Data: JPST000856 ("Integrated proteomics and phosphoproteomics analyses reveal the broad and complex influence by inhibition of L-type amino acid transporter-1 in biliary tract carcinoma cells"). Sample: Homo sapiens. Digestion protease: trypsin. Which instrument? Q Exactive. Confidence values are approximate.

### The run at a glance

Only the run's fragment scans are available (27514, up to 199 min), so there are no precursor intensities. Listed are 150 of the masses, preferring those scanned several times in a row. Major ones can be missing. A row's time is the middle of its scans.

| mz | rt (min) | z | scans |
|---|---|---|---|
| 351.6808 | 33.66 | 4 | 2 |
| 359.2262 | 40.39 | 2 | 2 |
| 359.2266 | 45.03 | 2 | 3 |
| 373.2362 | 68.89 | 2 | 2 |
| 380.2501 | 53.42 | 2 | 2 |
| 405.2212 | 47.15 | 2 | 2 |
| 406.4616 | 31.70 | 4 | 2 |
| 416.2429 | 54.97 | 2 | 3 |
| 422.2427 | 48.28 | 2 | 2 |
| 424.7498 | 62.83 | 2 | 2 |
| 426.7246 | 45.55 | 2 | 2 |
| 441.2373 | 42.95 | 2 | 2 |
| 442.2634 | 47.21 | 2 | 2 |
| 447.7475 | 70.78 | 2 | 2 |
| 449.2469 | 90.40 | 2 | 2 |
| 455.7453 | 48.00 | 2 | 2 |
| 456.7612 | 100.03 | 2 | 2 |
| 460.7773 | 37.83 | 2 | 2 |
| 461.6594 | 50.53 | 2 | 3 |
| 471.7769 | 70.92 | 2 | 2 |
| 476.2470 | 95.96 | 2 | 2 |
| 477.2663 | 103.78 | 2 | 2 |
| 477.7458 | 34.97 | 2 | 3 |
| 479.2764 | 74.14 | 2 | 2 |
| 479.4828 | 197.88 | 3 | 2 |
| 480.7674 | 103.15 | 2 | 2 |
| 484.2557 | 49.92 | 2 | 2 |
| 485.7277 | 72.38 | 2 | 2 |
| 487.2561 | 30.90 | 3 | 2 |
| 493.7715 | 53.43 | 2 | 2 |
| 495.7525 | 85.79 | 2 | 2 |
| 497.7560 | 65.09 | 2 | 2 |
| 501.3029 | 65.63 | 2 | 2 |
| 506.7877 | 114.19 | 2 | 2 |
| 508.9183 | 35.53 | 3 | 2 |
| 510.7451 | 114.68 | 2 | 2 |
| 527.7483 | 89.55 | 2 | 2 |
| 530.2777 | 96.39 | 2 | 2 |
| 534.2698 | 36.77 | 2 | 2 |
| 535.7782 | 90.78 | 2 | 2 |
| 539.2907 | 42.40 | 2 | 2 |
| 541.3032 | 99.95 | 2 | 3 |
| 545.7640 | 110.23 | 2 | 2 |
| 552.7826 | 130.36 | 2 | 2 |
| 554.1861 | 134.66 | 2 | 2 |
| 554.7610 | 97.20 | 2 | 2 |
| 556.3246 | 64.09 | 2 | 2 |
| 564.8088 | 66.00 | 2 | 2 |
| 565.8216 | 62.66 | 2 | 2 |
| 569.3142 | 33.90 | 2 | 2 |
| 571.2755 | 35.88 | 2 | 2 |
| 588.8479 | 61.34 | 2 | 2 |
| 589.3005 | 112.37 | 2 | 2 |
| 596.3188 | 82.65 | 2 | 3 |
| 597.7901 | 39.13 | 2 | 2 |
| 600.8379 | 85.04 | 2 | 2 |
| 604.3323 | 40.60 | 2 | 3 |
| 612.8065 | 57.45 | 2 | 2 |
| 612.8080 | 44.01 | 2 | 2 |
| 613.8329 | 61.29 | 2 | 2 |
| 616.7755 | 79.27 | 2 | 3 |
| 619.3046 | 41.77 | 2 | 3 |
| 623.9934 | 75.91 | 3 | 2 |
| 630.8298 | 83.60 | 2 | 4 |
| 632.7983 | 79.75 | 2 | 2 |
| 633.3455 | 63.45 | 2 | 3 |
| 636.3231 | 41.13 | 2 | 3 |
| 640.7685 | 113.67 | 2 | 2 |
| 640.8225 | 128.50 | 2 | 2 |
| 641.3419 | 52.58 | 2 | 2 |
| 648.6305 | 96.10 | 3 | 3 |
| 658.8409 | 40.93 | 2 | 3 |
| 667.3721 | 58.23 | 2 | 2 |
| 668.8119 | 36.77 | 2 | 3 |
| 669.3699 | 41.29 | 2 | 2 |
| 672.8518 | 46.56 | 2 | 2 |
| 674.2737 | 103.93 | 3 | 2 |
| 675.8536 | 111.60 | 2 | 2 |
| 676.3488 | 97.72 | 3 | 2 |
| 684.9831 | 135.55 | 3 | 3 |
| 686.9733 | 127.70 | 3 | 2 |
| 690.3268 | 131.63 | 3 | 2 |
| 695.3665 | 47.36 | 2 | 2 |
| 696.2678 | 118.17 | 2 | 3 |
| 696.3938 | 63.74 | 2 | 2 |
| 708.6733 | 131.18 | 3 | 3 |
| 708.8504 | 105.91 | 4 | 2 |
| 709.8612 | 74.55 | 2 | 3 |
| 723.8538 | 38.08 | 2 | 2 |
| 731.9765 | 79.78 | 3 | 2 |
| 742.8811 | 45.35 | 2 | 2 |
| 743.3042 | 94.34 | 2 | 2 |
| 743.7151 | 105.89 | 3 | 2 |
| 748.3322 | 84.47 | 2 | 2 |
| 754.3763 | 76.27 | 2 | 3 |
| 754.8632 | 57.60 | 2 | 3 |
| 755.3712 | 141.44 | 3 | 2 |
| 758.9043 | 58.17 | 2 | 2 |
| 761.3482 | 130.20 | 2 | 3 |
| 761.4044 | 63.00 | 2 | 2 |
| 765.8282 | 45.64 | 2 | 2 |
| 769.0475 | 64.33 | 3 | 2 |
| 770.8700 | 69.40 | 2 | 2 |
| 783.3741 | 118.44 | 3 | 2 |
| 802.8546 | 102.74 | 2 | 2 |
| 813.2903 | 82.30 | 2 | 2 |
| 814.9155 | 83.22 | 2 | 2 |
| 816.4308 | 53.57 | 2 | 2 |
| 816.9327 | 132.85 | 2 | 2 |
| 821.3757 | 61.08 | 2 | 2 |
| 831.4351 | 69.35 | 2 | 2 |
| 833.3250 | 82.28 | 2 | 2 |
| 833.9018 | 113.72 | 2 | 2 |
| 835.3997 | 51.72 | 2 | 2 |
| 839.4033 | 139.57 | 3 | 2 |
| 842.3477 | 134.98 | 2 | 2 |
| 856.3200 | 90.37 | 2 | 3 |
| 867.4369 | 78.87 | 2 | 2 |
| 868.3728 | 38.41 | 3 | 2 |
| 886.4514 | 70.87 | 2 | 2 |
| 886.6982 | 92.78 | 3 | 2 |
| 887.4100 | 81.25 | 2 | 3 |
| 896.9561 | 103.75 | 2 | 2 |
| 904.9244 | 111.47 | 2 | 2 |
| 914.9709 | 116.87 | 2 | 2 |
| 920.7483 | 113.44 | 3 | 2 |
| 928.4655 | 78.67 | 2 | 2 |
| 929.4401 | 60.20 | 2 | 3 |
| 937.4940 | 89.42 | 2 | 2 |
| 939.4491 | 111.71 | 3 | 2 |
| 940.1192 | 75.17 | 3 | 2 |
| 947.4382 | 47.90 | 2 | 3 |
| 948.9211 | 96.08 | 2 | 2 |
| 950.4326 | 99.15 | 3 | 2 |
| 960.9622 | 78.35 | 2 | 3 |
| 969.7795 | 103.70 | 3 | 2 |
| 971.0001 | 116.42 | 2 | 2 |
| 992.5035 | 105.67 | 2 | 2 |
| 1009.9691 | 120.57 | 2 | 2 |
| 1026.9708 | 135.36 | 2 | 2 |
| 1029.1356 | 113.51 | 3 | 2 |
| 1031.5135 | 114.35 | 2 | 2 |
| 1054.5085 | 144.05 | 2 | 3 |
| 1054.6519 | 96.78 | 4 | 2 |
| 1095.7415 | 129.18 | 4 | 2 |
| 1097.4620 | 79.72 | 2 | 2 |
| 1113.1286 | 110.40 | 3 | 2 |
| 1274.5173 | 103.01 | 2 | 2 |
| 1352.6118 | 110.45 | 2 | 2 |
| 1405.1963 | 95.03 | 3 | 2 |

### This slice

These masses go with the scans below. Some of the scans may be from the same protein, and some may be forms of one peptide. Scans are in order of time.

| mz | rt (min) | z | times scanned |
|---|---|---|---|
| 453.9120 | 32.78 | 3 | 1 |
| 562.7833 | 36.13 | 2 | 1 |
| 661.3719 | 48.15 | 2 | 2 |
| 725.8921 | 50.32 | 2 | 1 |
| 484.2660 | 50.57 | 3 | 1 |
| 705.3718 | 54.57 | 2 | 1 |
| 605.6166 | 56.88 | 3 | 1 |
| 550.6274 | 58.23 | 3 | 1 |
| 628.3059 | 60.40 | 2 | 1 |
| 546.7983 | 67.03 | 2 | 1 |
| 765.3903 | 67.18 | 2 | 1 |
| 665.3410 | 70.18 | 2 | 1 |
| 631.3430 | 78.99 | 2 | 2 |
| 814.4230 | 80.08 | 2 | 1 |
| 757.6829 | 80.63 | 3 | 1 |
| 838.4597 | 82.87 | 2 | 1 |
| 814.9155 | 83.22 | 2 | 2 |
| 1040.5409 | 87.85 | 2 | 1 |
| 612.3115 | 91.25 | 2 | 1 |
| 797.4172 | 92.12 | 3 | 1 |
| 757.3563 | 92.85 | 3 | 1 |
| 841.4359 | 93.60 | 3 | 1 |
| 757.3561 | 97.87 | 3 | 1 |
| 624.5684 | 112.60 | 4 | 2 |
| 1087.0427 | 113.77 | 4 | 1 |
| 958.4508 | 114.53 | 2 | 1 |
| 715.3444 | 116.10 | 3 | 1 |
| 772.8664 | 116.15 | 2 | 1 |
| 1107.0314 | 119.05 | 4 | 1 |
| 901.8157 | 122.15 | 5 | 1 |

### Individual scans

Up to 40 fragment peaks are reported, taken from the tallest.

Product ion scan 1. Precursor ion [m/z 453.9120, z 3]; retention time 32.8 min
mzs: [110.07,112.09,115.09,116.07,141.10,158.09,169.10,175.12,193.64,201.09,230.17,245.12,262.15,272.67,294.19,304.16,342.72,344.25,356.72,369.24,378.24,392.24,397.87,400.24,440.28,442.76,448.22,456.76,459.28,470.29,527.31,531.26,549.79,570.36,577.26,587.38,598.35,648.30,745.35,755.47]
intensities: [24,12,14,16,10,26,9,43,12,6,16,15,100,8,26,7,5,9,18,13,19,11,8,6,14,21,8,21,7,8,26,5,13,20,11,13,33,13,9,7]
Assigned peaks: y_1 +R (175.12), y_2 +S (262.15), y_4 +AD (448.22), y_5 +Q[Deamidated] (577.26), y_6 +A (648.30), y_7 +P (745.35), b_1^2 +[TMT6plex]-R (193.64), b_3^2 +TG (272.67), b_5^2 +AP (356.72), b_6^2 +A (392.24), b_7^2 +Q[Deamidated] (456.76), b_9^2 +AD (549.79), y_1-17 (158.09), y_2-17 (245.12), b_2-17 (470.29), b_3-17 (527.31), b_4-17 (598.35), int(AP-28) (141.10), int(AP) (169.10), int(AQ[Deamidated]) (201.09), imm. R-17 (112.09), intact tag (230.17)
Candidate peptides:
#1 [TMT6plex]-RTGAPAQ[Deamidated]ADSR (very high, 99%)
From: Transcription factor BTF3 (BTF3, P20290)

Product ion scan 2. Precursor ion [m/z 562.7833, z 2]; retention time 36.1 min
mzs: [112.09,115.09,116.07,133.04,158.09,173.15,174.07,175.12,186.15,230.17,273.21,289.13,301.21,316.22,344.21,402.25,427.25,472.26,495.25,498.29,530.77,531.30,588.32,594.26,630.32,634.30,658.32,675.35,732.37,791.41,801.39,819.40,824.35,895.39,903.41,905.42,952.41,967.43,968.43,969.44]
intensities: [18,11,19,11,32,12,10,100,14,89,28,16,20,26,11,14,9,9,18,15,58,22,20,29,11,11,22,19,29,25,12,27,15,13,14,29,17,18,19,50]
Assigned peaks: y_1 +R (175.12), y_6 (594.26), y_8 +TE (824.35), b_1 +[TMT6plex]-A (301.21), b_2 +T (402.25), b_3 +E (531.30), b_4 +G (588.32), b_5 +S (675.35), b_6 +G (732.37), b_7 +S (819.40), y_1-17 (158.09), y_2-17 (289.13), b_7-18 (801.39), a_1 (273.21), a_7 (791.41), imm. R-17 (112.09), intact tag (230.17)
Candidate peptides:
#1 [TMT6plex]-ATEGSGSMR (very high, 99%)
From: E3 UFM1-protein ligase 1 (UFL1, O94874)

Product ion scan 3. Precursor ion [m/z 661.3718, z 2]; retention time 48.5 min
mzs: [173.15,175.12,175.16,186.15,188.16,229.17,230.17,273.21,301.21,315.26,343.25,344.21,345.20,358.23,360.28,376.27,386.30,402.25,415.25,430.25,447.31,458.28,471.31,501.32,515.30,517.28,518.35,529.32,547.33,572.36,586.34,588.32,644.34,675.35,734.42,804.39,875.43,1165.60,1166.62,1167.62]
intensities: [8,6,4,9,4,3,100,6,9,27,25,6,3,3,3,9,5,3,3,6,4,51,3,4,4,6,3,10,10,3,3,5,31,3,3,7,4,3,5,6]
Assigned peaks: y_1 +K[TMT6plex] (376.27), y_2 +A (447.31), y_3 +A (518.35), y_5 +SE (734.42), b_1 +[TMT6plex]-A (301.21), b_2 +E (430.25), b_3 +S (517.28), b_4 +A (588.32), b_5 +S (675.35), b_6 +E (804.39), b_7 +A (875.43), y_3-17 (501.32), a_1 (273.21), a_2 (402.25), intact tag (230.17)
Candidate peptides:
#1 [TMT6plex]-AESASEAAK[TMT6plex] (very high, 99%)
From: B-cell receptor-associated protein 31 (BCAP31, P51572)

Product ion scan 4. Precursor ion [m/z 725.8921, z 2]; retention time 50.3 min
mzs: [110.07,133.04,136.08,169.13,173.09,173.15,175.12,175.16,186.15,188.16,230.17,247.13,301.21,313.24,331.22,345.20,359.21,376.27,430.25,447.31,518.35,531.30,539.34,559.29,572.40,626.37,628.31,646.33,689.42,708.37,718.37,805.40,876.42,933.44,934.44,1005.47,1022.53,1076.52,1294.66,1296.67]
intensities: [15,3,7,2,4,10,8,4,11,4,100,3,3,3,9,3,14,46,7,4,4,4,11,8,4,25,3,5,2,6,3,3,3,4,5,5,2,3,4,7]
Against scan 3, the neutral mass is about 129.04 Da heavier. Shared peaks include scan 3's y_1, y_2 and y_3. Moved by the same mass: scan 3's b_1 to 430.25 (b_2 here), b_2 to 559.29 (b_3 here), b_3 to 646.33 (b_4 here), b_6 to 933.44 (b_7 here).
Assigned peaks: y_1 +K[TMT6plex] (376.27), y_2 +A (447.31), y_3 +A (518.35), b_1 +[TMT6plex]-Q[Deamidated] (359.21), b_2 +A (430.25), b_3 +E (559.29), b_4 +S (646.33), b_7 +ASE (933.44), b_4-18 (628.31), a_1 (331.22), a_3 (531.30), intact tag (230.17)
Candidate peptides:
#1 [TMT6plex]-Q[Deamidated]AESASEAAK[TMT6plex] (very high, 99%)
From: B-cell receptor-associated protein 31 (BCAP31, P51572)

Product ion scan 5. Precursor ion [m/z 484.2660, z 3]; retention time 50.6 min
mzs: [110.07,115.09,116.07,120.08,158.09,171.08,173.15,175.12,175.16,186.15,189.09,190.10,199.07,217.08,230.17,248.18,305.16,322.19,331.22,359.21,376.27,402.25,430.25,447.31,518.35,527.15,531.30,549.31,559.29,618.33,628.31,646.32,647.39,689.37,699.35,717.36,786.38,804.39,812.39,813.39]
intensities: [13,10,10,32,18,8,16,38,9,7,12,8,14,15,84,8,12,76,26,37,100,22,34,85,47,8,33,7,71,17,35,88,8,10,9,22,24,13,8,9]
The same neutral mass as scan 4, in a different charge state and at about the same time. Shared peaks include that scan's b_1, b_2, b_3, b_4, y_1, y_2 and y_3.
Assigned peaks: y_1 +K[TMT6plex] (376.27), y_2 +A (447.31), y_3 +A (518.35), y_4 +E (647.39), b_1 +[TMT6plex]-Q[Deamidated] (359.21), b_2 +A (430.25), b_3 +E (559.29), b_4 +S (646.32), b_5 +A (717.36), b_6 +S (804.39), b_4-18 (628.31), b_5-18 (699.35), b_6-18 (786.38), a_1 (331.22), a_2 (402.25), a_3 (531.30), a_4 (618.33), a_5 (689.37), int(ES-28) (189.09), int(ES-18) (199.07), int(ES) (217.08), intact tag (230.17)
Candidate peptides:
#1 [TMT6plex]-Q[Deamidated]AESASEAAK[TMT6plex] (very high, 99%)
From: B-cell receptor-associated protein 31 (BCAP31, P51572)

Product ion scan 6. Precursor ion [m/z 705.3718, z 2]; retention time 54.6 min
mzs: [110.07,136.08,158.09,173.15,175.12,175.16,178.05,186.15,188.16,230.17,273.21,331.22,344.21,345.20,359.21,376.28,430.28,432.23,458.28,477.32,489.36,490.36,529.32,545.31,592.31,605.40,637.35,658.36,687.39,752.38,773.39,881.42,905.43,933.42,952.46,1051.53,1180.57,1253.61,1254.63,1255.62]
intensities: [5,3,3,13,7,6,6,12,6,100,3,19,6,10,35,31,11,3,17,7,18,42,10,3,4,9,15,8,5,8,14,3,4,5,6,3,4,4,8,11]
Assigned peaks: y_1 +K[TMT6plex] (376.28), y_2 +T (477.32), y_3 +C[Carbamidomethyl] (637.35), y_4 +D (752.38), y_5 +Q[Deamidated] (881.42), y_6 +A (952.46), y_7 +V (1051.53), b_1 +[TMT6plex]-E (359.21), b_2 +V (458.28), b_3 +A (529.32), b_4 +Q[Deamidated] (658.36), b_5 +D (773.39), b_6 +C[Carbamidomethyl] (933.42), a_1 (331.22), a_2 (430.28), a_6 (905.43), intact tag (230.17)
Candidate peptides:
#1 [TMT6plex]-EVAQ[Deamidated]DC[Carbamidomethyl]TK[TMT6plex] (very high, 99%)
From: Mitochondrial import receptor subunit TOM70 (TOMM70, O94826)

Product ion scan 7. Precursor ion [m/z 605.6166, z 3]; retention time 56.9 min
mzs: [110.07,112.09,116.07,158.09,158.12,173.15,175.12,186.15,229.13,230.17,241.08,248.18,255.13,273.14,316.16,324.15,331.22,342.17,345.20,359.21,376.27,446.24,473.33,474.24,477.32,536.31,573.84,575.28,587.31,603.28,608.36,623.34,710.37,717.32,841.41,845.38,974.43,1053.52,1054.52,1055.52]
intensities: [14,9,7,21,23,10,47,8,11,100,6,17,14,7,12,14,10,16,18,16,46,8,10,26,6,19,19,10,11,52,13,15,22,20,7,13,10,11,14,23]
Assigned peaks: y_1 +K[TMT6plex] (376.27), y_2 +C[Carbamidomethyl] (536.31), y_3 +S (623.34), y_4 +S (710.37), y_5 +M (841.41), b_1 +[TMT6plex]-D (345.20), b_2 +E (474.24), b_3 +E (603.28), b_4 +N (717.32), b_5 +Q (845.38), b_6 +E (974.43), a_2 (446.24), a_3 (575.28), intact tag (230.17)
Candidate peptides:
#1 [TMT6plex]-DEENQEMSSC[Carbamidomethyl]K[TMT6plex] (very high, 99%)
From: Nibrin (NBN, O60934)

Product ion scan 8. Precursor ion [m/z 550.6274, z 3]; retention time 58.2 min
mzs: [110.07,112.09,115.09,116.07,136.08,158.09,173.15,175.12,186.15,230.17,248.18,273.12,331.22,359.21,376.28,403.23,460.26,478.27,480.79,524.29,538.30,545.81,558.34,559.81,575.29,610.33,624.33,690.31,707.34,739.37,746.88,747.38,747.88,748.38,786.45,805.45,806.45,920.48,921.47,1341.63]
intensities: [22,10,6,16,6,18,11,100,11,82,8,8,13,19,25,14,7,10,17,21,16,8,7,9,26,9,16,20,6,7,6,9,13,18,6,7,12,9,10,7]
Assigned peaks: y_1 +R (175.12), y_3 +LD (403.23), y_6^2 +K[TMT6plex]AE (480.79), y_7^2 +D (538.30), b_1 +[TMT6plex]-E (359.21), b_2 +T (460.26), b_3 +N[Deamidated] (575.29), b_4 +D (690.31), b_5^2 +K[TMT6plex] (524.29), b_6^2 +A (559.81), b_7^2 +E (624.33), y_1-17 (158.09), y_2-17 (273.12), a_1 (331.22), int(K[TMT6plex]AE) (558.34), imm. R-17 (112.09), intact tag (230.17)
Candidate peptides:
#1 [TMT6plex]-ETN[Deamidated]DK[TMT6plex]AELDR (very high, 99%)
From: Protein Red (IK, Q13123)

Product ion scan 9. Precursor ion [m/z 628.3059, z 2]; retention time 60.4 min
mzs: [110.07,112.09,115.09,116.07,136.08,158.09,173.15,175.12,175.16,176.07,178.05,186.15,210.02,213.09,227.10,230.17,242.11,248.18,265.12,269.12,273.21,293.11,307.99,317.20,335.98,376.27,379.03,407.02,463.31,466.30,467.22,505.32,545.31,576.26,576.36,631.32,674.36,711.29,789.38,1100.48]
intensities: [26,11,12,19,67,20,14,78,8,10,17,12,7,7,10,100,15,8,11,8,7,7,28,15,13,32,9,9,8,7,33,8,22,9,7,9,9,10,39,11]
Assigned peaks: y_1 +R (175.12), y_3 +YE (467.22), y_5 +Q[Deamidated]D (711.29), b_1 +[TMT6plex]-S (317.20), b_3 +ID (545.31), b_4 +Q[Deamidated] (674.36), b_5 +D (789.38), y_1-17 (158.09), imm. R-17 (112.09), imm. Y (136.08), intact tag (230.17)
Candidate peptides:
#1 [TMT6plex]-SIDQ[Deamidated]DYER (very high, 98%)
From: Tight junction protein 2 (TJP2, Q9UDY2)

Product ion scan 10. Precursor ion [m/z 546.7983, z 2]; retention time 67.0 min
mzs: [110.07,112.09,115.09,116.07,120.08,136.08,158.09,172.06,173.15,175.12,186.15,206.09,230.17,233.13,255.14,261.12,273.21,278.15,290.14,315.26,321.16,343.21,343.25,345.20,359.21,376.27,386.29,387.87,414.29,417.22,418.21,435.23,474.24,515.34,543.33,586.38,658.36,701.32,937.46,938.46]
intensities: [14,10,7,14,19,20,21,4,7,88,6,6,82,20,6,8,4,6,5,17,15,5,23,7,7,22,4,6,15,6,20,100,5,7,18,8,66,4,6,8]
Assigned peaks: y_1 +R (175.12), y_3 +PY (435.23), b_1 +[TMT6plex]-L (343.25), b_2 +A (414.29), b_3 +Q[Deamidated] (543.33), b_4 +D (658.36), y_1-17 (158.09), y_2-17 (321.16), y_3-18 (417.22), y_3-17 (418.21), a_1 (315.26), a_2 (386.29), a_3 (515.34), int(PY-28) (233.13), int(PY) (261.12), imm. R-17 (112.09), imm. Y (136.08), intact tag (230.17)
Candidate peptides:
#1 [TMT6plex]-LAQ[Deamidated]DPYR (very high, 98%)
From: Protein SON (SON, P18583)

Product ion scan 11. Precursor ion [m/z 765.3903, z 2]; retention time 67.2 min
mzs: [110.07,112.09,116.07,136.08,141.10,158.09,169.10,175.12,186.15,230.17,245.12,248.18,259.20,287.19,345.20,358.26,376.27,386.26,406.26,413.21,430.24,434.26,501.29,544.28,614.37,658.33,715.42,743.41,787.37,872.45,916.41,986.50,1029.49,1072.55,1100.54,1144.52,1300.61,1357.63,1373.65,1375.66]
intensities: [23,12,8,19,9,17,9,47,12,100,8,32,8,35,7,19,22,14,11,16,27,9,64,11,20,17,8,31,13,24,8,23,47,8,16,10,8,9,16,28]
Assigned peaks: y_1 +R (175.12), y_4 +PAS (430.24), y_5 +N (544.28), y_6 +N (658.33), y_7 +E (787.37), y_8 +Q[Deamidated] (916.41), y_9 +L (1029.49), y_10 +D (1144.52), b_1 +[TMT6plex]-G (287.19), b_2 +V (386.26), b_3 +D (501.29), b_4 +L (614.37), b_5 +Q[Deamidated] (743.41), b_6 +E (872.45), b_7 +N (986.50), b_8 +N (1100.54), y_1-17 (158.09), y_2-17 (245.12), y_4-17 (413.21), a_1 (259.20), a_2 (358.26), a_5 (715.42), a_8 (1072.55), int(PA-28) (141.10), int(PA) (169.10), imm. R-17 (112.09), intact tag (230.17)
Candidate peptides:
#1 [TMT6plex]-GVDLQ[Deamidated]ENNPASR (very high, 99%)
From: Ras-related protein Rab-5C (RAB5C, P51148)

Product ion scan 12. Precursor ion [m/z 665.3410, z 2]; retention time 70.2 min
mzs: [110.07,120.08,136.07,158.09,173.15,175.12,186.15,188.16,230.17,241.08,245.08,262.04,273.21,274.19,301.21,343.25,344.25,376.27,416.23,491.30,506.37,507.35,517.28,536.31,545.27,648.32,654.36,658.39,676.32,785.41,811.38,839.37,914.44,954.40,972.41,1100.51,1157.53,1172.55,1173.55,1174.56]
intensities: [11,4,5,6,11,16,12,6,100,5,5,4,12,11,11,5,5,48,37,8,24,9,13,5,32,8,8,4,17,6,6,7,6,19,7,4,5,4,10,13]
Assigned peaks: y_1 +K[TMT6plex] (376.27), y_2 +D (491.30), y_3 +Y (654.36), y_4 +M (785.41), y_5 +E (914.44), b_1 +[TMT6plex]-A (301.21), b_2 +D (416.23), b_3 +E (545.27), b_4 +M (676.32), b_5 +Y (839.37), b_6 +D (954.40), a_1 (273.21), a_3 (517.28), a_4 (648.32), a_5 (811.38), int(DE) (245.08), imm. Y (136.07), intact tag (230.17)
Candidate peptides:
#1 [TMT6plex]-ADEMYDK[TMT6plex] (very high, 99%)
From: Mitochondrial import receptor subunit TOM70 (TOMM70, O94826)

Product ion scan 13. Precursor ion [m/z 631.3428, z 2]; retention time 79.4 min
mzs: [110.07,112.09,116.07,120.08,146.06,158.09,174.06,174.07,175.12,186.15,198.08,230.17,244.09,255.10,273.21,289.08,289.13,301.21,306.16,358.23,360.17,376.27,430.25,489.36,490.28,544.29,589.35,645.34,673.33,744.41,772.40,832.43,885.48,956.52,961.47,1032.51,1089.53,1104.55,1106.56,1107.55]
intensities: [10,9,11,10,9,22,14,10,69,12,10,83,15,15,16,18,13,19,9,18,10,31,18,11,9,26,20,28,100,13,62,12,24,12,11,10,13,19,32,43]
Assigned peaks: y_1 +R (175.12), y_2 +M (306.16), y_4 +LA (490.28), y_5 +V (589.35), y_7 +NQ[Deamidated] (832.43), y_8 +E (961.47), b_1 +[TMT6plex]-A (301.21), b_2 +E (430.25), b_3 +N (544.29), b_4 +Q[Deamidated] (673.33), b_5 +V (772.40), b_6 +L (885.48), b_7 +A (956.52), y_1-17 (158.09), y_2-17 (289.13), y_3-17 (360.17), a_1 (273.21), a_4 (645.34), a_5 (744.41), int(EN) (244.09), imm. R-17 (112.09), intact tag (230.17)
Candidate peptides:
#1 [TMT6plex]-AENQ[Deamidated]VLAMR (very high, 99%)
From: B-cell receptor-associated protein 31 (BCAP31, P51572)

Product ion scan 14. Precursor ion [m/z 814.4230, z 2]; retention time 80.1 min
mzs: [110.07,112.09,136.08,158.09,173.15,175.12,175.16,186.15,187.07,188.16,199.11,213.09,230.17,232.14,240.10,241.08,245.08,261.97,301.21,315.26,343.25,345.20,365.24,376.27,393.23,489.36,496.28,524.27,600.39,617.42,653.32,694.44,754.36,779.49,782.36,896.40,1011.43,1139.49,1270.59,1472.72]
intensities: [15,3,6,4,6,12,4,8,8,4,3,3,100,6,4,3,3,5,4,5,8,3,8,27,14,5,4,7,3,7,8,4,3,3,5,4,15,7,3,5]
Assigned peaks: y_1 +K[TMT6plex] (376.27), y_2 +L (489.36), y_3 +Q (617.42), b_1 +[TMT6plex]-Y (393.23), b_2 +M (524.27), b_3 +E (653.32), b_4 +E (782.36), b_5 +N (896.40), b_6 +D (1011.43), b_7 +Q (1139.49), y_3-17 (600.39), a_1 (365.24), a_2 (496.28), a_4 (754.36), imm. Y (136.08), intact tag (230.17)
Candidate peptides:
#1 [TMT6plex]-YMEENDQLK[TMT6plex] (very high, 99%)
From: B-cell receptor-associated protein 31 (BCAP31, P51572)

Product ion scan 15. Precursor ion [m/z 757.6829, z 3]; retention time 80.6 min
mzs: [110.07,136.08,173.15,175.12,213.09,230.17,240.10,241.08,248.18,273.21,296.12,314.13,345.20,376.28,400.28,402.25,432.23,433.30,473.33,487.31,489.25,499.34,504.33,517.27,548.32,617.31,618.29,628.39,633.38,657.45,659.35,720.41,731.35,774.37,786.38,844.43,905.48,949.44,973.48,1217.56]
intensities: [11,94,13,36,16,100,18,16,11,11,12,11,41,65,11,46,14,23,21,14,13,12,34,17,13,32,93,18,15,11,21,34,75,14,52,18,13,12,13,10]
Assigned peaks: y_1 +R (175.12), y_3 +NL (402.25), y_4 +N[Deamidated] (517.27), y_6 +AA (659.35), y_7 +D (774.37), b_4 (618.29), b_6 +PA (786.38), b_7 +Y (949.44), imm. Y (136.08), intact tag (230.17)
Candidate peptides:
#1 [TMT6plex]-GESDPAYQQYQ[Deamidated]DAAN[Deamidated]NLR (very low, 35%)
#2 [TMT6plex]-GESDPAYQ[Deamidated]QYQDAAN[Deamidated]NLR (very low, 25%)
#3 [TMT6plex]-GESDPAYQQ[Deamidated]YQDAAN[Deamidated]NLR (very low, 25%)
Too few site-determining ions to place the modification firmly.
From: Protein disulfide-isomerase A4 (PDIA4, P13667)

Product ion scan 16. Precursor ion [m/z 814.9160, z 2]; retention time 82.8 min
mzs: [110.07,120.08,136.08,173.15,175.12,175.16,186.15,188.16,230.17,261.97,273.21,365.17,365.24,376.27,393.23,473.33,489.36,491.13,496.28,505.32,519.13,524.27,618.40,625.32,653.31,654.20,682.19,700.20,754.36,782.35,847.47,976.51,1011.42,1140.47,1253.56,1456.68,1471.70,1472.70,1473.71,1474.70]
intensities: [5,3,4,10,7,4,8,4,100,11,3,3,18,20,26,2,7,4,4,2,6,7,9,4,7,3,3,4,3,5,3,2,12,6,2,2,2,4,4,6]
Against scan 14, this peptide measures about 0.99 Da heavier. Shared peaks include that scan's b_1, b_2, b_3, b_4, b_6, y_1 and y_2. Shifted by that mass: scan 14's b_7 to 1140.47, y_3 to 618.40.
Assigned peaks: y_1 +K[TMT6plex] (376.27), y_2 +L (489.36), y_3 +Q[Deamidated] (618.40), y_5 +ND (847.47), y_6 +E (976.51), b_1 +[TMT6plex]-Y (393.23), b_2 +M (524.27), b_3 +E (653.31), b_4 +E (782.35), b_6 +ND (1011.42), b_7 +Q[Deamidated] (1140.47), b_8 +L (1253.56), a_1 (365.24), a_2 (496.28), a_3 (625.32), a_4 (754.36), imm. Y (136.08), intact tag (230.17)
Candidate peptides:
#1 [TMT6plex]-YMEENDQ[Deamidated]LK[TMT6plex] (very high, 99%)
From: B-cell receptor-associated protein 31 (BCAP31, P51572)

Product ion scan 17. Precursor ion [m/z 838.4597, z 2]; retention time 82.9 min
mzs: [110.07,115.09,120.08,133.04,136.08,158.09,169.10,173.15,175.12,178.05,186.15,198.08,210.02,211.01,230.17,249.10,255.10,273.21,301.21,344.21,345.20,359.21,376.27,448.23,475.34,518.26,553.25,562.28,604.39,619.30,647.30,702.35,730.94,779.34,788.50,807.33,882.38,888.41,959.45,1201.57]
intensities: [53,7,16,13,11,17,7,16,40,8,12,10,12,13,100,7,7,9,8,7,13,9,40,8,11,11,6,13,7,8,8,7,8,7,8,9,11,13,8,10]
Assigned peaks: y_1 +K[TMT6plex] (376.27), y_2 +V (475.34), y_3 +E (604.39), y_5 +AL (788.50), b_1 +[TMT6plex]-D (345.20), b_3 +K[Succinyl]E (702.35), b_5 +GE (888.41), b_6 +A (959.45), b_8 +LE (1201.57), intact tag (230.17)
Candidate peptides:
#1 [TMT6plex]-DK[Succinyl]EGEALEVK[TMT6plex] (high, 85%)
From: Mitochondrial import receptor subunit TOM70 (TOMM70, O94826)

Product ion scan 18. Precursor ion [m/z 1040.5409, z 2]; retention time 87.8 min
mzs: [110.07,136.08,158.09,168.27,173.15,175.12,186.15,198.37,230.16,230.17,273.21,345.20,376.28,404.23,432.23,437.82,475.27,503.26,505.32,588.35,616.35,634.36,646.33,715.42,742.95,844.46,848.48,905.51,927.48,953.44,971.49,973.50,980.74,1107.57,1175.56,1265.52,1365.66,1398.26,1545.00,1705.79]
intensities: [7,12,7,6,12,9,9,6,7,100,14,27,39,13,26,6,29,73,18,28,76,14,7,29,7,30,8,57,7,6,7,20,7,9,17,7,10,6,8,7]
Assigned peaks: y_1 +K[TMT6plex] (376.28), y_2 +E (505.32), y_3 +E (634.36), y_5 +TL (848.48), y_6 +G (905.51), y_8 +SN[Deamidated] (1107.57), y_10 +EE (1365.66), b_1 +[TMT6plex]-D (345.20), b_2 +S (432.23), b_3 +A (503.26), b_4 +L (616.35), b_5 +V (715.42), b_6 +E (844.46), b_7 +E (973.50), b_9 +SN[Deamidated] (1175.56), a_2 (404.23), a_3 (475.27), a_4 (588.35), intact tag (230.17)
Candidate peptides:
#1 [TMT6plex]-DSALVEESN[Deamidated]GTLEEK[TMT6plex] (very high, 99%)
From: tRNA (adenine(58)-N(1))-methyltransferase non-catalytic subunit TRM6 (TRMT6, Q9UJA5)

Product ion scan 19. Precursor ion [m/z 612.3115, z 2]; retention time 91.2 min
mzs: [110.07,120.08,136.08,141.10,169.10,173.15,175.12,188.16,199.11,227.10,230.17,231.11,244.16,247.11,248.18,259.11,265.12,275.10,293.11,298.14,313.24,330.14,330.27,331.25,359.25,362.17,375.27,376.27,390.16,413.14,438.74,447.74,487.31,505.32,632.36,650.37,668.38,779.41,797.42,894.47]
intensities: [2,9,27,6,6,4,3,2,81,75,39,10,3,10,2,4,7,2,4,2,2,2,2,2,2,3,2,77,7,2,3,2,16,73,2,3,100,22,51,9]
Assigned peaks: -
Candidate peptides: no confident match

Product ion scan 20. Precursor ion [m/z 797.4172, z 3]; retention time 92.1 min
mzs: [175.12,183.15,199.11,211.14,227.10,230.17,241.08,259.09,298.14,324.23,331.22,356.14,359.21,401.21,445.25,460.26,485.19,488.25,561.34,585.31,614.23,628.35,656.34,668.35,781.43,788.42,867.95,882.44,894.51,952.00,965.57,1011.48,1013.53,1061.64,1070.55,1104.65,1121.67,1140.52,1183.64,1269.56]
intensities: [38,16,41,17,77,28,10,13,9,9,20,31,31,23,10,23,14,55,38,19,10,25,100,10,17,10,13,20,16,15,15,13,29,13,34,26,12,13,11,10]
Assigned peaks: y_1 +R (175.12), y_3 +PE (401.21), y_9 (1121.67), y_9^2 (561.34), y_14^2 (867.95), y_16^2 +PA (952.00), b_1 +[TMT6plex]-E (359.21), b_2 +E (488.25), b_3 +P (585.31), b_4 +A (656.34), b_6 +PE (882.44), b_7 +E (1011.48), b_8 +E (1140.52), b_9 +E (1269.56), y_5-17 (668.35), y_6-17 (781.43), y_7-17 (894.51), y_9-17 (1104.65), a_1 (331.22), a_2 (460.26), a_4 (628.35), int(PL-28) (183.15), int(EP-28) (199.11), int(PL) (211.14), int(EP) (227.10), int(EE-18) (241.08), int(EE) (259.09), int(EPA) (298.14), int(PLL) (324.23), int(PEE) (356.14), int(PEEE) (485.19), int(PEEEE) (614.23), intact tag (230.17)
Candidate peptides:
#1 [TMT6plex]-EEPAPEEEEPLLLQRPER (very high, 99%)
From: U3 small nucleolar RNA-associated protein 14 homolog A (UTP14A, Q9BVJ6)

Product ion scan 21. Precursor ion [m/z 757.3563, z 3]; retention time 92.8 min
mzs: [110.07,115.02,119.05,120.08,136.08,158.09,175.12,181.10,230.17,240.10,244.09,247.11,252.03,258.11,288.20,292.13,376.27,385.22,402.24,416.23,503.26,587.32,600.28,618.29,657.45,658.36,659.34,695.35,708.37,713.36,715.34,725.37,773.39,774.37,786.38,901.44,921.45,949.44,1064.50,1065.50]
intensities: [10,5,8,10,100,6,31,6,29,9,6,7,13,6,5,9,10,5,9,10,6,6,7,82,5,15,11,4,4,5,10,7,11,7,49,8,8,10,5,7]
Assigned peaks: y_1 +R (175.12), y_2 +L (288.20), y_3 +N (402.24), y_5 +AN (587.32), y_6 +A (658.36), y_7 +D (773.39), y_8 +Q (901.44), y_9 +Y (1064.50), b_2 +[TMT6plex]-GE (416.23), b_3 +S (503.26), b_4 +D (618.29), b_5 +P (715.34), b_6 +A (786.38), b_7 +Y (949.44), y_1-17 (158.09), y_3-17 (385.22), b_4-18 (600.28), a_7 (921.45), int(QD) (244.09), int(QQ[Deamidated]) (258.11), int(YQ) (292.13), imm. Y (136.08), intact tag (230.17)
Candidate peptides:
#1 [TMT6plex]-GESDPAYQQ[Deamidated]YQDAANNLR (low, 45%)
#2 [TMT6plex]-GESDPAYQ[Deamidated]QYQDAANNLR (low, 45%)
Too few site-determining ions to place the modification firmly.
From: Protein disulfide-isomerase A4 (PDIA4, P13667)

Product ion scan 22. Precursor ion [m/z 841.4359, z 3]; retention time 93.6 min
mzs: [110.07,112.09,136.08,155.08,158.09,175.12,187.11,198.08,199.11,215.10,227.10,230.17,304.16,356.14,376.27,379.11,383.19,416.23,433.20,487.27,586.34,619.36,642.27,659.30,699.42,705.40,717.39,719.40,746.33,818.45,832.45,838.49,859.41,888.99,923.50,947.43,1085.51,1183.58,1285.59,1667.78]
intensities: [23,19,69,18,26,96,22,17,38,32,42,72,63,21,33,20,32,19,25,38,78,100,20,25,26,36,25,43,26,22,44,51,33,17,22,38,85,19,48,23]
Assigned peaks: y_1 +R (175.12), y_2 +Q[Deamidated] (304.16), y_3 +E (433.20), y_5 +PE (659.30), y_6 +S (746.33), y_7 +L (859.41), y_9 +PE (1085.51), y_11 +AE (1285.59), y_15 (1667.78), b_2 +[TMT6plex]-GE (416.23), b_3 +A (487.27), b_4 +V (586.34), b_5 +L (699.42), b_10^2 (619.36), b_12^2 +AE (719.40), b_14^2 +PE (832.45), b_15^2 +L (888.99), y_1-17 (158.09), y_5-17 (642.27), b_6-17 (838.49), b_16-18^2 (923.50), int(PG) (155.08), int(EP-28) (199.11), int(EP) (227.10), int(EPE) (356.14), int(PGLD) (383.19), imm. R-17 (112.09), intact tag (230.17)
Candidate peptides:
#1 [TMT6plex]-GEAVLRPGLDAEPELSPEEQ[Deamidated]R (very high, 99%)
From: Protein cholesin (CHLSN, Q9BRJ6)

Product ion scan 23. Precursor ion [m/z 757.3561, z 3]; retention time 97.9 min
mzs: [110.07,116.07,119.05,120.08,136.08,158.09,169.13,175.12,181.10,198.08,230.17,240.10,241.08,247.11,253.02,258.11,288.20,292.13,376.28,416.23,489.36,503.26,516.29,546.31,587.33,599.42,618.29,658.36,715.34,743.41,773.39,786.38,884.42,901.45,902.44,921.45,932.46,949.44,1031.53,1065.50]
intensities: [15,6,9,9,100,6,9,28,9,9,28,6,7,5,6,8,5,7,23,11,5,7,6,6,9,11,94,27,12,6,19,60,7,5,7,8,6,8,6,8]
Assigned peaks: y_1 +R (175.12), y_2 +L (288.20), y_4 +NN (516.29), y_5 +A (587.33), y_6 +A (658.36), y_7 +D (773.39), y_9 +YQ[Deamidated] (1065.50), b_2 +[TMT6plex]-GE (416.23), b_3 +S (503.26), b_4 +D (618.29), b_5 +P (715.34), b_6 +A (786.38), b_7 +Y (949.44), y_1-17 (158.09), y_8-18 (884.42), a_7 (921.45), int(DAA) (258.11), int(YQ) (292.13), imm. Y (136.08), intact tag (230.17)
Candidate peptides:
#1 [TMT6plex]-GESDPAYQQYQ[Deamidated]DAANNLR (moderate, 65%)
#2 [TMT6plex]-GESDPAYQQ[Deamidated]YQDAANNLR (very low, 15%)
#3 [TMT6plex]-GESDPAYQ[Deamidated]QYQDAANNLR (very low, 15%)
Too few site-determining ions to place the modification firmly.
From: Protein disulfide-isomerase A4 (PDIA4, P13667)

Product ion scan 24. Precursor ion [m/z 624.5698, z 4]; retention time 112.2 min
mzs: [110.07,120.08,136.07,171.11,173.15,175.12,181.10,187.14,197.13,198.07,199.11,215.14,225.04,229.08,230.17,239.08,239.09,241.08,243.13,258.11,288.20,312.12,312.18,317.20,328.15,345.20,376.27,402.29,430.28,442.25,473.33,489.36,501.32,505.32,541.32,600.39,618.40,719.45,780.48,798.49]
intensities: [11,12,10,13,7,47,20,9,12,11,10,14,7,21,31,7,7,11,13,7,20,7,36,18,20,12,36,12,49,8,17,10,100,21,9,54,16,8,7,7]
Assigned peaks: y_1 +R (175.12), y_2 +H (312.18), b_1 +[TMT6plex]-S (317.20), b_2 +L (430.28), b_3 +A (501.32), b_4 +V (600.39), b_6 +PT (798.49), b_6-18 (780.48), a_2 (402.29), a_3 (473.33), int(AV) (171.11), int(PT-18) (181.10), int(TI-28) (187.14), int(VP) (197.13), int(PT) (199.11), int(TI) (215.14), int(IE) (243.13), imm. H (110.07), intact tag (230.17)
Candidate peptides:
#1 [TMT6plex]-SLAVPTIEELEDEEERNHR (high, 90%)
From: U3 small nucleolar RNA-associated protein 14 homolog A (UTP14A, Q9BVJ6)

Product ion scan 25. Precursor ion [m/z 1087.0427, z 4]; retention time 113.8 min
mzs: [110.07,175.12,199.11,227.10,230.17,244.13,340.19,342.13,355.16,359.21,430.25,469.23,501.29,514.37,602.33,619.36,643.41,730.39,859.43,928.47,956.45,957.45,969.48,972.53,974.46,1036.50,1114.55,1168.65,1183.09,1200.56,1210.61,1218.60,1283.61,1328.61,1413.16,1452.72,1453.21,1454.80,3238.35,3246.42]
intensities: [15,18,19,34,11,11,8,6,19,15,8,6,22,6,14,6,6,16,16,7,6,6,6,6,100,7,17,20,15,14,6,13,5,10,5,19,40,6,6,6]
Assigned peaks: y_1 +R (175.12), y_4 +ILL (514.37), y_5 +E (643.41), y_8 +AEE (972.53), y_10 +PV (1168.65), y_16^2 (928.47), y_18^2 +SE (1036.50), y_20^2 +GV (1114.55), y_21^2 +H (1183.09), y_22^2 +A (1218.60), y_26^2 (1452.72), b_1 +[TMT6plex]-E (359.21), b_2 +A (430.25), b_3 +A (501.29), b_4 +T (602.33), b_5 +Q (730.39), b_6 +E (859.43), b_7 +D (974.46), b_9 +PE (1200.56), b_10 +Q (1328.61), b_7-18 (956.45), int(PE-28) (199.11), int(PE) (227.10), int(AAT) (244.13), int(LPE) (340.19), int(EDP) (342.13), int(PEQ) (355.16), int(PELE) (469.23), imm. H (110.07), intact tag (230.17), b_7-18 M+1 (957.45), y_26^2 M+1 (1453.21)
Candidate peptides:
#1 [TMT6plex]-EAATQEDPEQLPELEAHGVSESEGEERPVAEEEILLR (high, 90%)
From: U3 small nucleolar RNA-associated protein 14 homolog A (UTP14A, Q9BVJ6)

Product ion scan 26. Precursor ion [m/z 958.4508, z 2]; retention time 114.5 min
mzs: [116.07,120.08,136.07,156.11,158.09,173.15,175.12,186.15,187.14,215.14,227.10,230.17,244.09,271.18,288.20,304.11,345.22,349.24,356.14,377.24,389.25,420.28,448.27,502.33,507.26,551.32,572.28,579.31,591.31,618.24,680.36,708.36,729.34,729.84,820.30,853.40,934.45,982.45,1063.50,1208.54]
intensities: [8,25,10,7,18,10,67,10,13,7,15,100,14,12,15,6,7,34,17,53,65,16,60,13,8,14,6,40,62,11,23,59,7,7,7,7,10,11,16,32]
Assigned peaks: y_1 +R (175.12), y_2 +L (288.20), y_3 +T (389.25), y_5 +SD (591.31), y_7 +FD (853.40), y_8 +E (982.45), y_10 +PE (1208.54), b_1 +[TMT6plex]-F (377.24), b_2 +A (448.27), b_3 +M (579.31), b_4 +E (708.36), b_6 +PE (934.45), b_7 +E (1063.50), y_1-17 (158.09), y_2-17 (271.18), a_1 (349.24), a_2 (420.28), a_3 (551.32), a_4 (680.36), int(TL-28) (187.14), int(TL) (215.14), int(EP) (227.10), int(SDT) (304.11), int(EPE) (356.14), int(PEEFD) (618.24), imm. F (120.08), intact tag (230.17)
Candidate peptides:
#1 [TMT6plex]-FAMEPEEFDSDTLR (very high, 99%)
From: Protein disulfide-isomerase A4 (PDIA4, P13667)

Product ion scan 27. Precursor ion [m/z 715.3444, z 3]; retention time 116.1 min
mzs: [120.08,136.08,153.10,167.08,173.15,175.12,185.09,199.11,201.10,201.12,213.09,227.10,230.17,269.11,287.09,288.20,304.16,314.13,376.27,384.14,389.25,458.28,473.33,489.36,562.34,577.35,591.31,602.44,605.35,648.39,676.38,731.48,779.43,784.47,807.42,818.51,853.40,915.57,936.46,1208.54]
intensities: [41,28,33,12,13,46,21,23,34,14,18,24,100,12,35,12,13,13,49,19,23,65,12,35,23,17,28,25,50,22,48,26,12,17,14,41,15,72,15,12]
Compared with scan 26, the neutral mass is about 228.12 Da heavier. Shared peaks include scan 26's y_1, y_2, y_3, y_5, y_7 and y_10. Shifted by that mass: scan 26's b_2 to 676.38 (b_3 here), b_3 to 807.42 (b_4 here), b_4 to 936.46 (b_5 here).
Assigned peaks: y_1 +R (175.12), y_2 +L (288.20), y_3 +T (389.25), y_5 +SD (591.31), y_7 +FD (853.40), y_10 +PEE (1208.54), b_1 +[TMT6plex]-K[Succinyl] (458.28), b_2 +F (605.35), b_3 +A (676.38), b_4 +M (807.42), b_5 +E (936.46), a_2 (577.35), a_3 (648.39), a_4 (779.43), imm. F (120.08), intact tag (230.17)
Candidate peptides:
#1 [TMT6plex]-K[Succinyl]FAMEPEEFDSDTLR (high, 90%)
From: Protein disulfide-isomerase A4 (PDIA4, P13667)

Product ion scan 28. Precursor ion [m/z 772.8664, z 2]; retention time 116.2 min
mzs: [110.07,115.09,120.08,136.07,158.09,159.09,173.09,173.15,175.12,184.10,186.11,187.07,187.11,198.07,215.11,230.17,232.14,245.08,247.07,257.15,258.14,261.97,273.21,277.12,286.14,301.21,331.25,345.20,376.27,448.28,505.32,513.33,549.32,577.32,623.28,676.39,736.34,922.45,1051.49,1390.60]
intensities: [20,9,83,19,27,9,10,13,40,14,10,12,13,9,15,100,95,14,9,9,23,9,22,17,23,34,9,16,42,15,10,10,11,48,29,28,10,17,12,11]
Assigned peaks: y_1 +R (175.12), y_2 +G (232.14), y_5 +EFD (623.28), b_1 +[TMT6plex]-A (301.21), b_2 +F (448.28), b_3 +E (577.32), b_4 +V (676.39), b_6 +MD (922.45), b_7 +E (1051.49), y_1-17 (158.09), y_2-17 (215.11), a_1 (273.21), a_3 (549.32), int(DE) (245.08), int(MD) (247.07), int(FE) (277.12), imm. F (120.08), intact tag (230.17)
Candidate peptides:
#1 [TMT6plex]-AFEVMDEFDGR (very high, 99%)
From: Tight junction protein 2 (TJP2, Q9UDY2)

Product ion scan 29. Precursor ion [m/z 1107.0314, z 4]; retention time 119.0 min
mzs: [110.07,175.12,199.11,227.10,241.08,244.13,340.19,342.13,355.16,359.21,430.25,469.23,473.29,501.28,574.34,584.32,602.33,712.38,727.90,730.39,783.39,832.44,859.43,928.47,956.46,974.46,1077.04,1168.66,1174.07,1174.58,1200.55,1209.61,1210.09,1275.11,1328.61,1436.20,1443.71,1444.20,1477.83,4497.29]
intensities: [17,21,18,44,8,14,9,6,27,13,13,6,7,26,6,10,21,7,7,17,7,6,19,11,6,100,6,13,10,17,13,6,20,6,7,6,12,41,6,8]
Against scan 25, the neutral mass is about 79.95 Da heavier. Recurring here: that scan's b_5, b_6, b_7, b_9, b_10, y_1, y_10 and y_16^2.
Assigned peaks: y_1 +R (175.12), y_10 (1168.66), y_16^2 (928.47), b_1 +[TMT6plex]-E (359.21), b_2 +A (430.25), b_3 +A (501.28), b_4 +T (602.33), b_5 +Q (730.39), b_6 +E (859.43), b_7 +D (974.46), b_9 +PE (1200.55), b_10 +Q (1328.61), y_19-98^2 (1077.04), y_21-98^2 (1174.07), y_22-98^2 (1209.61), y_26-98^2 (1443.71), b_4-18 (584.32), b_5-18 (712.38), b_7-18 (956.46), a_3 (473.29), a_4 (574.34), int(PE-28) (199.11), int(PE) (227.10), int(AAT) (244.13), int(LPE) (340.19), int(EDP) (342.13), int(PEQ) (355.16), int(PELE) (469.23), imm. H (110.07), y_21-98^2 M+1 (1174.58)
Candidate peptides:
#1 [TMT6plex]-EAATQEDPEQLPELEAHGVS[Phospho]ESEGEERPVAEEEILLR (high, 85%)
From: U3 small nucleolar RNA-associated protein 14 homolog A (UTP14A, Q9BVJ6)

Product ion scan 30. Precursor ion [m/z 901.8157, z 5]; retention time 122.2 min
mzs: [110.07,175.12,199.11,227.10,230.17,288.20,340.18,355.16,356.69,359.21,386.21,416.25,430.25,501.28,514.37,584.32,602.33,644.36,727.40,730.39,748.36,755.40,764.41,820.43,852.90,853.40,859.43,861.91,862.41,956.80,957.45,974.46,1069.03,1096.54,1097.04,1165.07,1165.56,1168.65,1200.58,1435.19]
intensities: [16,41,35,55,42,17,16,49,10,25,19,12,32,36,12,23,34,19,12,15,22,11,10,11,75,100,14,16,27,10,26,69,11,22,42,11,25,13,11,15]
Relative to scan 29, this peptide measures about 79.95 Da heavier. The peaks in common include scan 29's b_2, b_3, b_4, b_5, b_6, b_7, y_1 and y_10.
Assigned peaks: y_1 +R (175.12), y_2 +L (288.20), y_4 +IL (514.37), y_10 (1168.65), y_12^2 +ER (727.40), y_14^2 +GE (820.43), b_1 +[TMT6plex]-E (359.21), b_2 +A (430.25), b_3 +A (501.28), b_4 +T (602.33), b_5 +Q (730.39), b_6 +E (859.43), b_7 +D (974.46), b_4-18 (584.32), int(LPE) (340.18), int(PEQ) (355.16), imm. H (110.07), intact tag (230.17)
Candidate peptides:
#1 [TMT6plex]-EAATQEDPEQLPELEAHGVS[Phospho]ES[Phospho]EGEERPVAEEEILLR (high, 90%)
From: U3 small nucleolar RNA-associated protein 14 homolog A (UTP14A, Q9BVJ6)

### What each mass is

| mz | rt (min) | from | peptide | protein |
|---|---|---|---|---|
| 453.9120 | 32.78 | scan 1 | [TMT6plex]-RTGAPAQ[Deamidated]ADSR | BTF3 |
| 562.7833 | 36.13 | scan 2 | [TMT6plex]-ATEGSGSMR | UFL1 |
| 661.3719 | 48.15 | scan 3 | [TMT6plex]-AESASEAAK[TMT6plex] | BCAP31 |
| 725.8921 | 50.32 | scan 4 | [TMT6plex]-Q[Deamidated]AESASEAAK[TMT6plex] | BCAP31 |
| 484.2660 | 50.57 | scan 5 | [TMT6plex]-Q[Deamidated]AESASEAAK[TMT6plex] | BCAP31 |
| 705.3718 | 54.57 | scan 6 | [TMT6plex]-EVAQ[Deamidated]DC[Carbamidomethyl]TK[TMT6plex] | TOMM70 |
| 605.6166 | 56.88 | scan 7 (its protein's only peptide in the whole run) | [TMT6plex]-DEENQEMSSC[Carbamidomethyl]K[TMT6plex] | NBN (rests on one peptide) |
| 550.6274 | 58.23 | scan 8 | [TMT6plex]-ETN[Deamidated]DK[TMT6plex]AELDR | IK |
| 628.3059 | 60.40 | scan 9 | [TMT6plex]-SIDQ[Deamidated]DYER | TJP2 |
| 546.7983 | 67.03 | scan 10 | [TMT6plex]-LAQ[Deamidated]DPYR | SON |
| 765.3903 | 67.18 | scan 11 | [TMT6plex]-GVDLQ[Deamidated]ENNPASR | RAB5C |
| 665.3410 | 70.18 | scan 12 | [TMT6plex]-ADEMYDK[TMT6plex] | TOMM70 |
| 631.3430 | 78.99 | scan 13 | [TMT6plex]-AENQ[Deamidated]VLAMR | BCAP31 |
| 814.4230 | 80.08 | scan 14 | [TMT6plex]-YMEENDQLK[TMT6plex] | BCAP31 |
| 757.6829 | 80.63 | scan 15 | [TMT6plex]-GESDPAYQQYQ[Deamidated]DAAN[Deamidated]NLR (site uncertain) | PDIA4 |
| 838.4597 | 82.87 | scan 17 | [TMT6plex]-DK[Succinyl]EGEALEVK[TMT6plex] | TOMM70 |
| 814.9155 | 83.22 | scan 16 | [TMT6plex]-YMEENDQ[Deamidated]LK[TMT6plex] | BCAP31 |
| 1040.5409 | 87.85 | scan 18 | [TMT6plex]-DSALVEESN[Deamidated]GTLEEK[TMT6plex] | TRMT6 |
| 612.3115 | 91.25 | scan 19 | unassigned | - |
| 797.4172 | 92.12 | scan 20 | [TMT6plex]-EEPAPEEEEPLLLQRPER | UTP14A |
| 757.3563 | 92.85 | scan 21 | [TMT6plex]-GESDPAYQQ[Deamidated]YQDAANNLR (site uncertain) | PDIA4 |
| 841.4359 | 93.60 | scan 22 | [TMT6plex]-GEAVLRPGLDAEPELSPEEQ[Deamidated]R | CHLSN |
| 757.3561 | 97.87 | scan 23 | [TMT6plex]-GESDPAYQQYQ[Deamidated]DAANNLR (site uncertain) | PDIA4 |
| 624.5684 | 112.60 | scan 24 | [TMT6plex]-SLAVPTIEELEDEEERNHR | UTP14A |
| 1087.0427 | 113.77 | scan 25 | [TMT6plex]-EAATQEDPEQLPELEAHGVSESEGEERPVAEEEILLR | UTP14A |
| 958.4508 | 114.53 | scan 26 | [TMT6plex]-FAMEPEEFDSDTLR | PDIA4 |
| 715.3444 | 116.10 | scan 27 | [TMT6plex]-K[Succinyl]FAMEPEEFDSDTLR | PDIA4 |
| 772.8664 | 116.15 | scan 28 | [TMT6plex]-AFEVMDEFDGR | TJP2 |
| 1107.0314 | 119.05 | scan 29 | [TMT6plex]-EAATQEDPEQLPELEAHGVS[Phospho]ESEGEERPVAEEEILLR | UTP14A |
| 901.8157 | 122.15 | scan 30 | [TMT6plex]-EAATQEDPEQLPELEAHGVS[Phospho]ES[Phospho]EGEERPVAEEEILLR | UTP14A |

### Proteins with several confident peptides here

- Scans 3, 4, 5, 13, 14 and 16: 4 peptides of B-cell receptor-associated protein 31 (BCAP31, P51572). These scans cover residues 139-148, 150-158 and 205-213 of its 246 residues.
- Scans 6, 12 and 17: 3 peptides of Mitochondrial import receptor subunit TOM70 (TOMM70, O94826). These scans cover residues 171-178, 284-293 and 495-501 of its 608 residues.
- Scans 9 and 28: 2 peptides of Tight junction protein 2 (TJP2, Q9UDY2). These scans cover residues 139-149 and 244-251 of its 1190 residues.
- Scans 15, 21, 23, 26 and 27: 3 peptides of Protein disulfide-isomerase A4 (PDIA4, P13667). These scans cover residues 314-331 and 485-499 of its 645 residues.
- Scans 20, 24, 25, 29 and 30: 3 peptides of U3 small nucleolar RNA-associated protein 14 homolog A (UTP14A, Q9BVJ6). These scans cover residues 386-422, 490-507 and 574-592 of its 771 residues.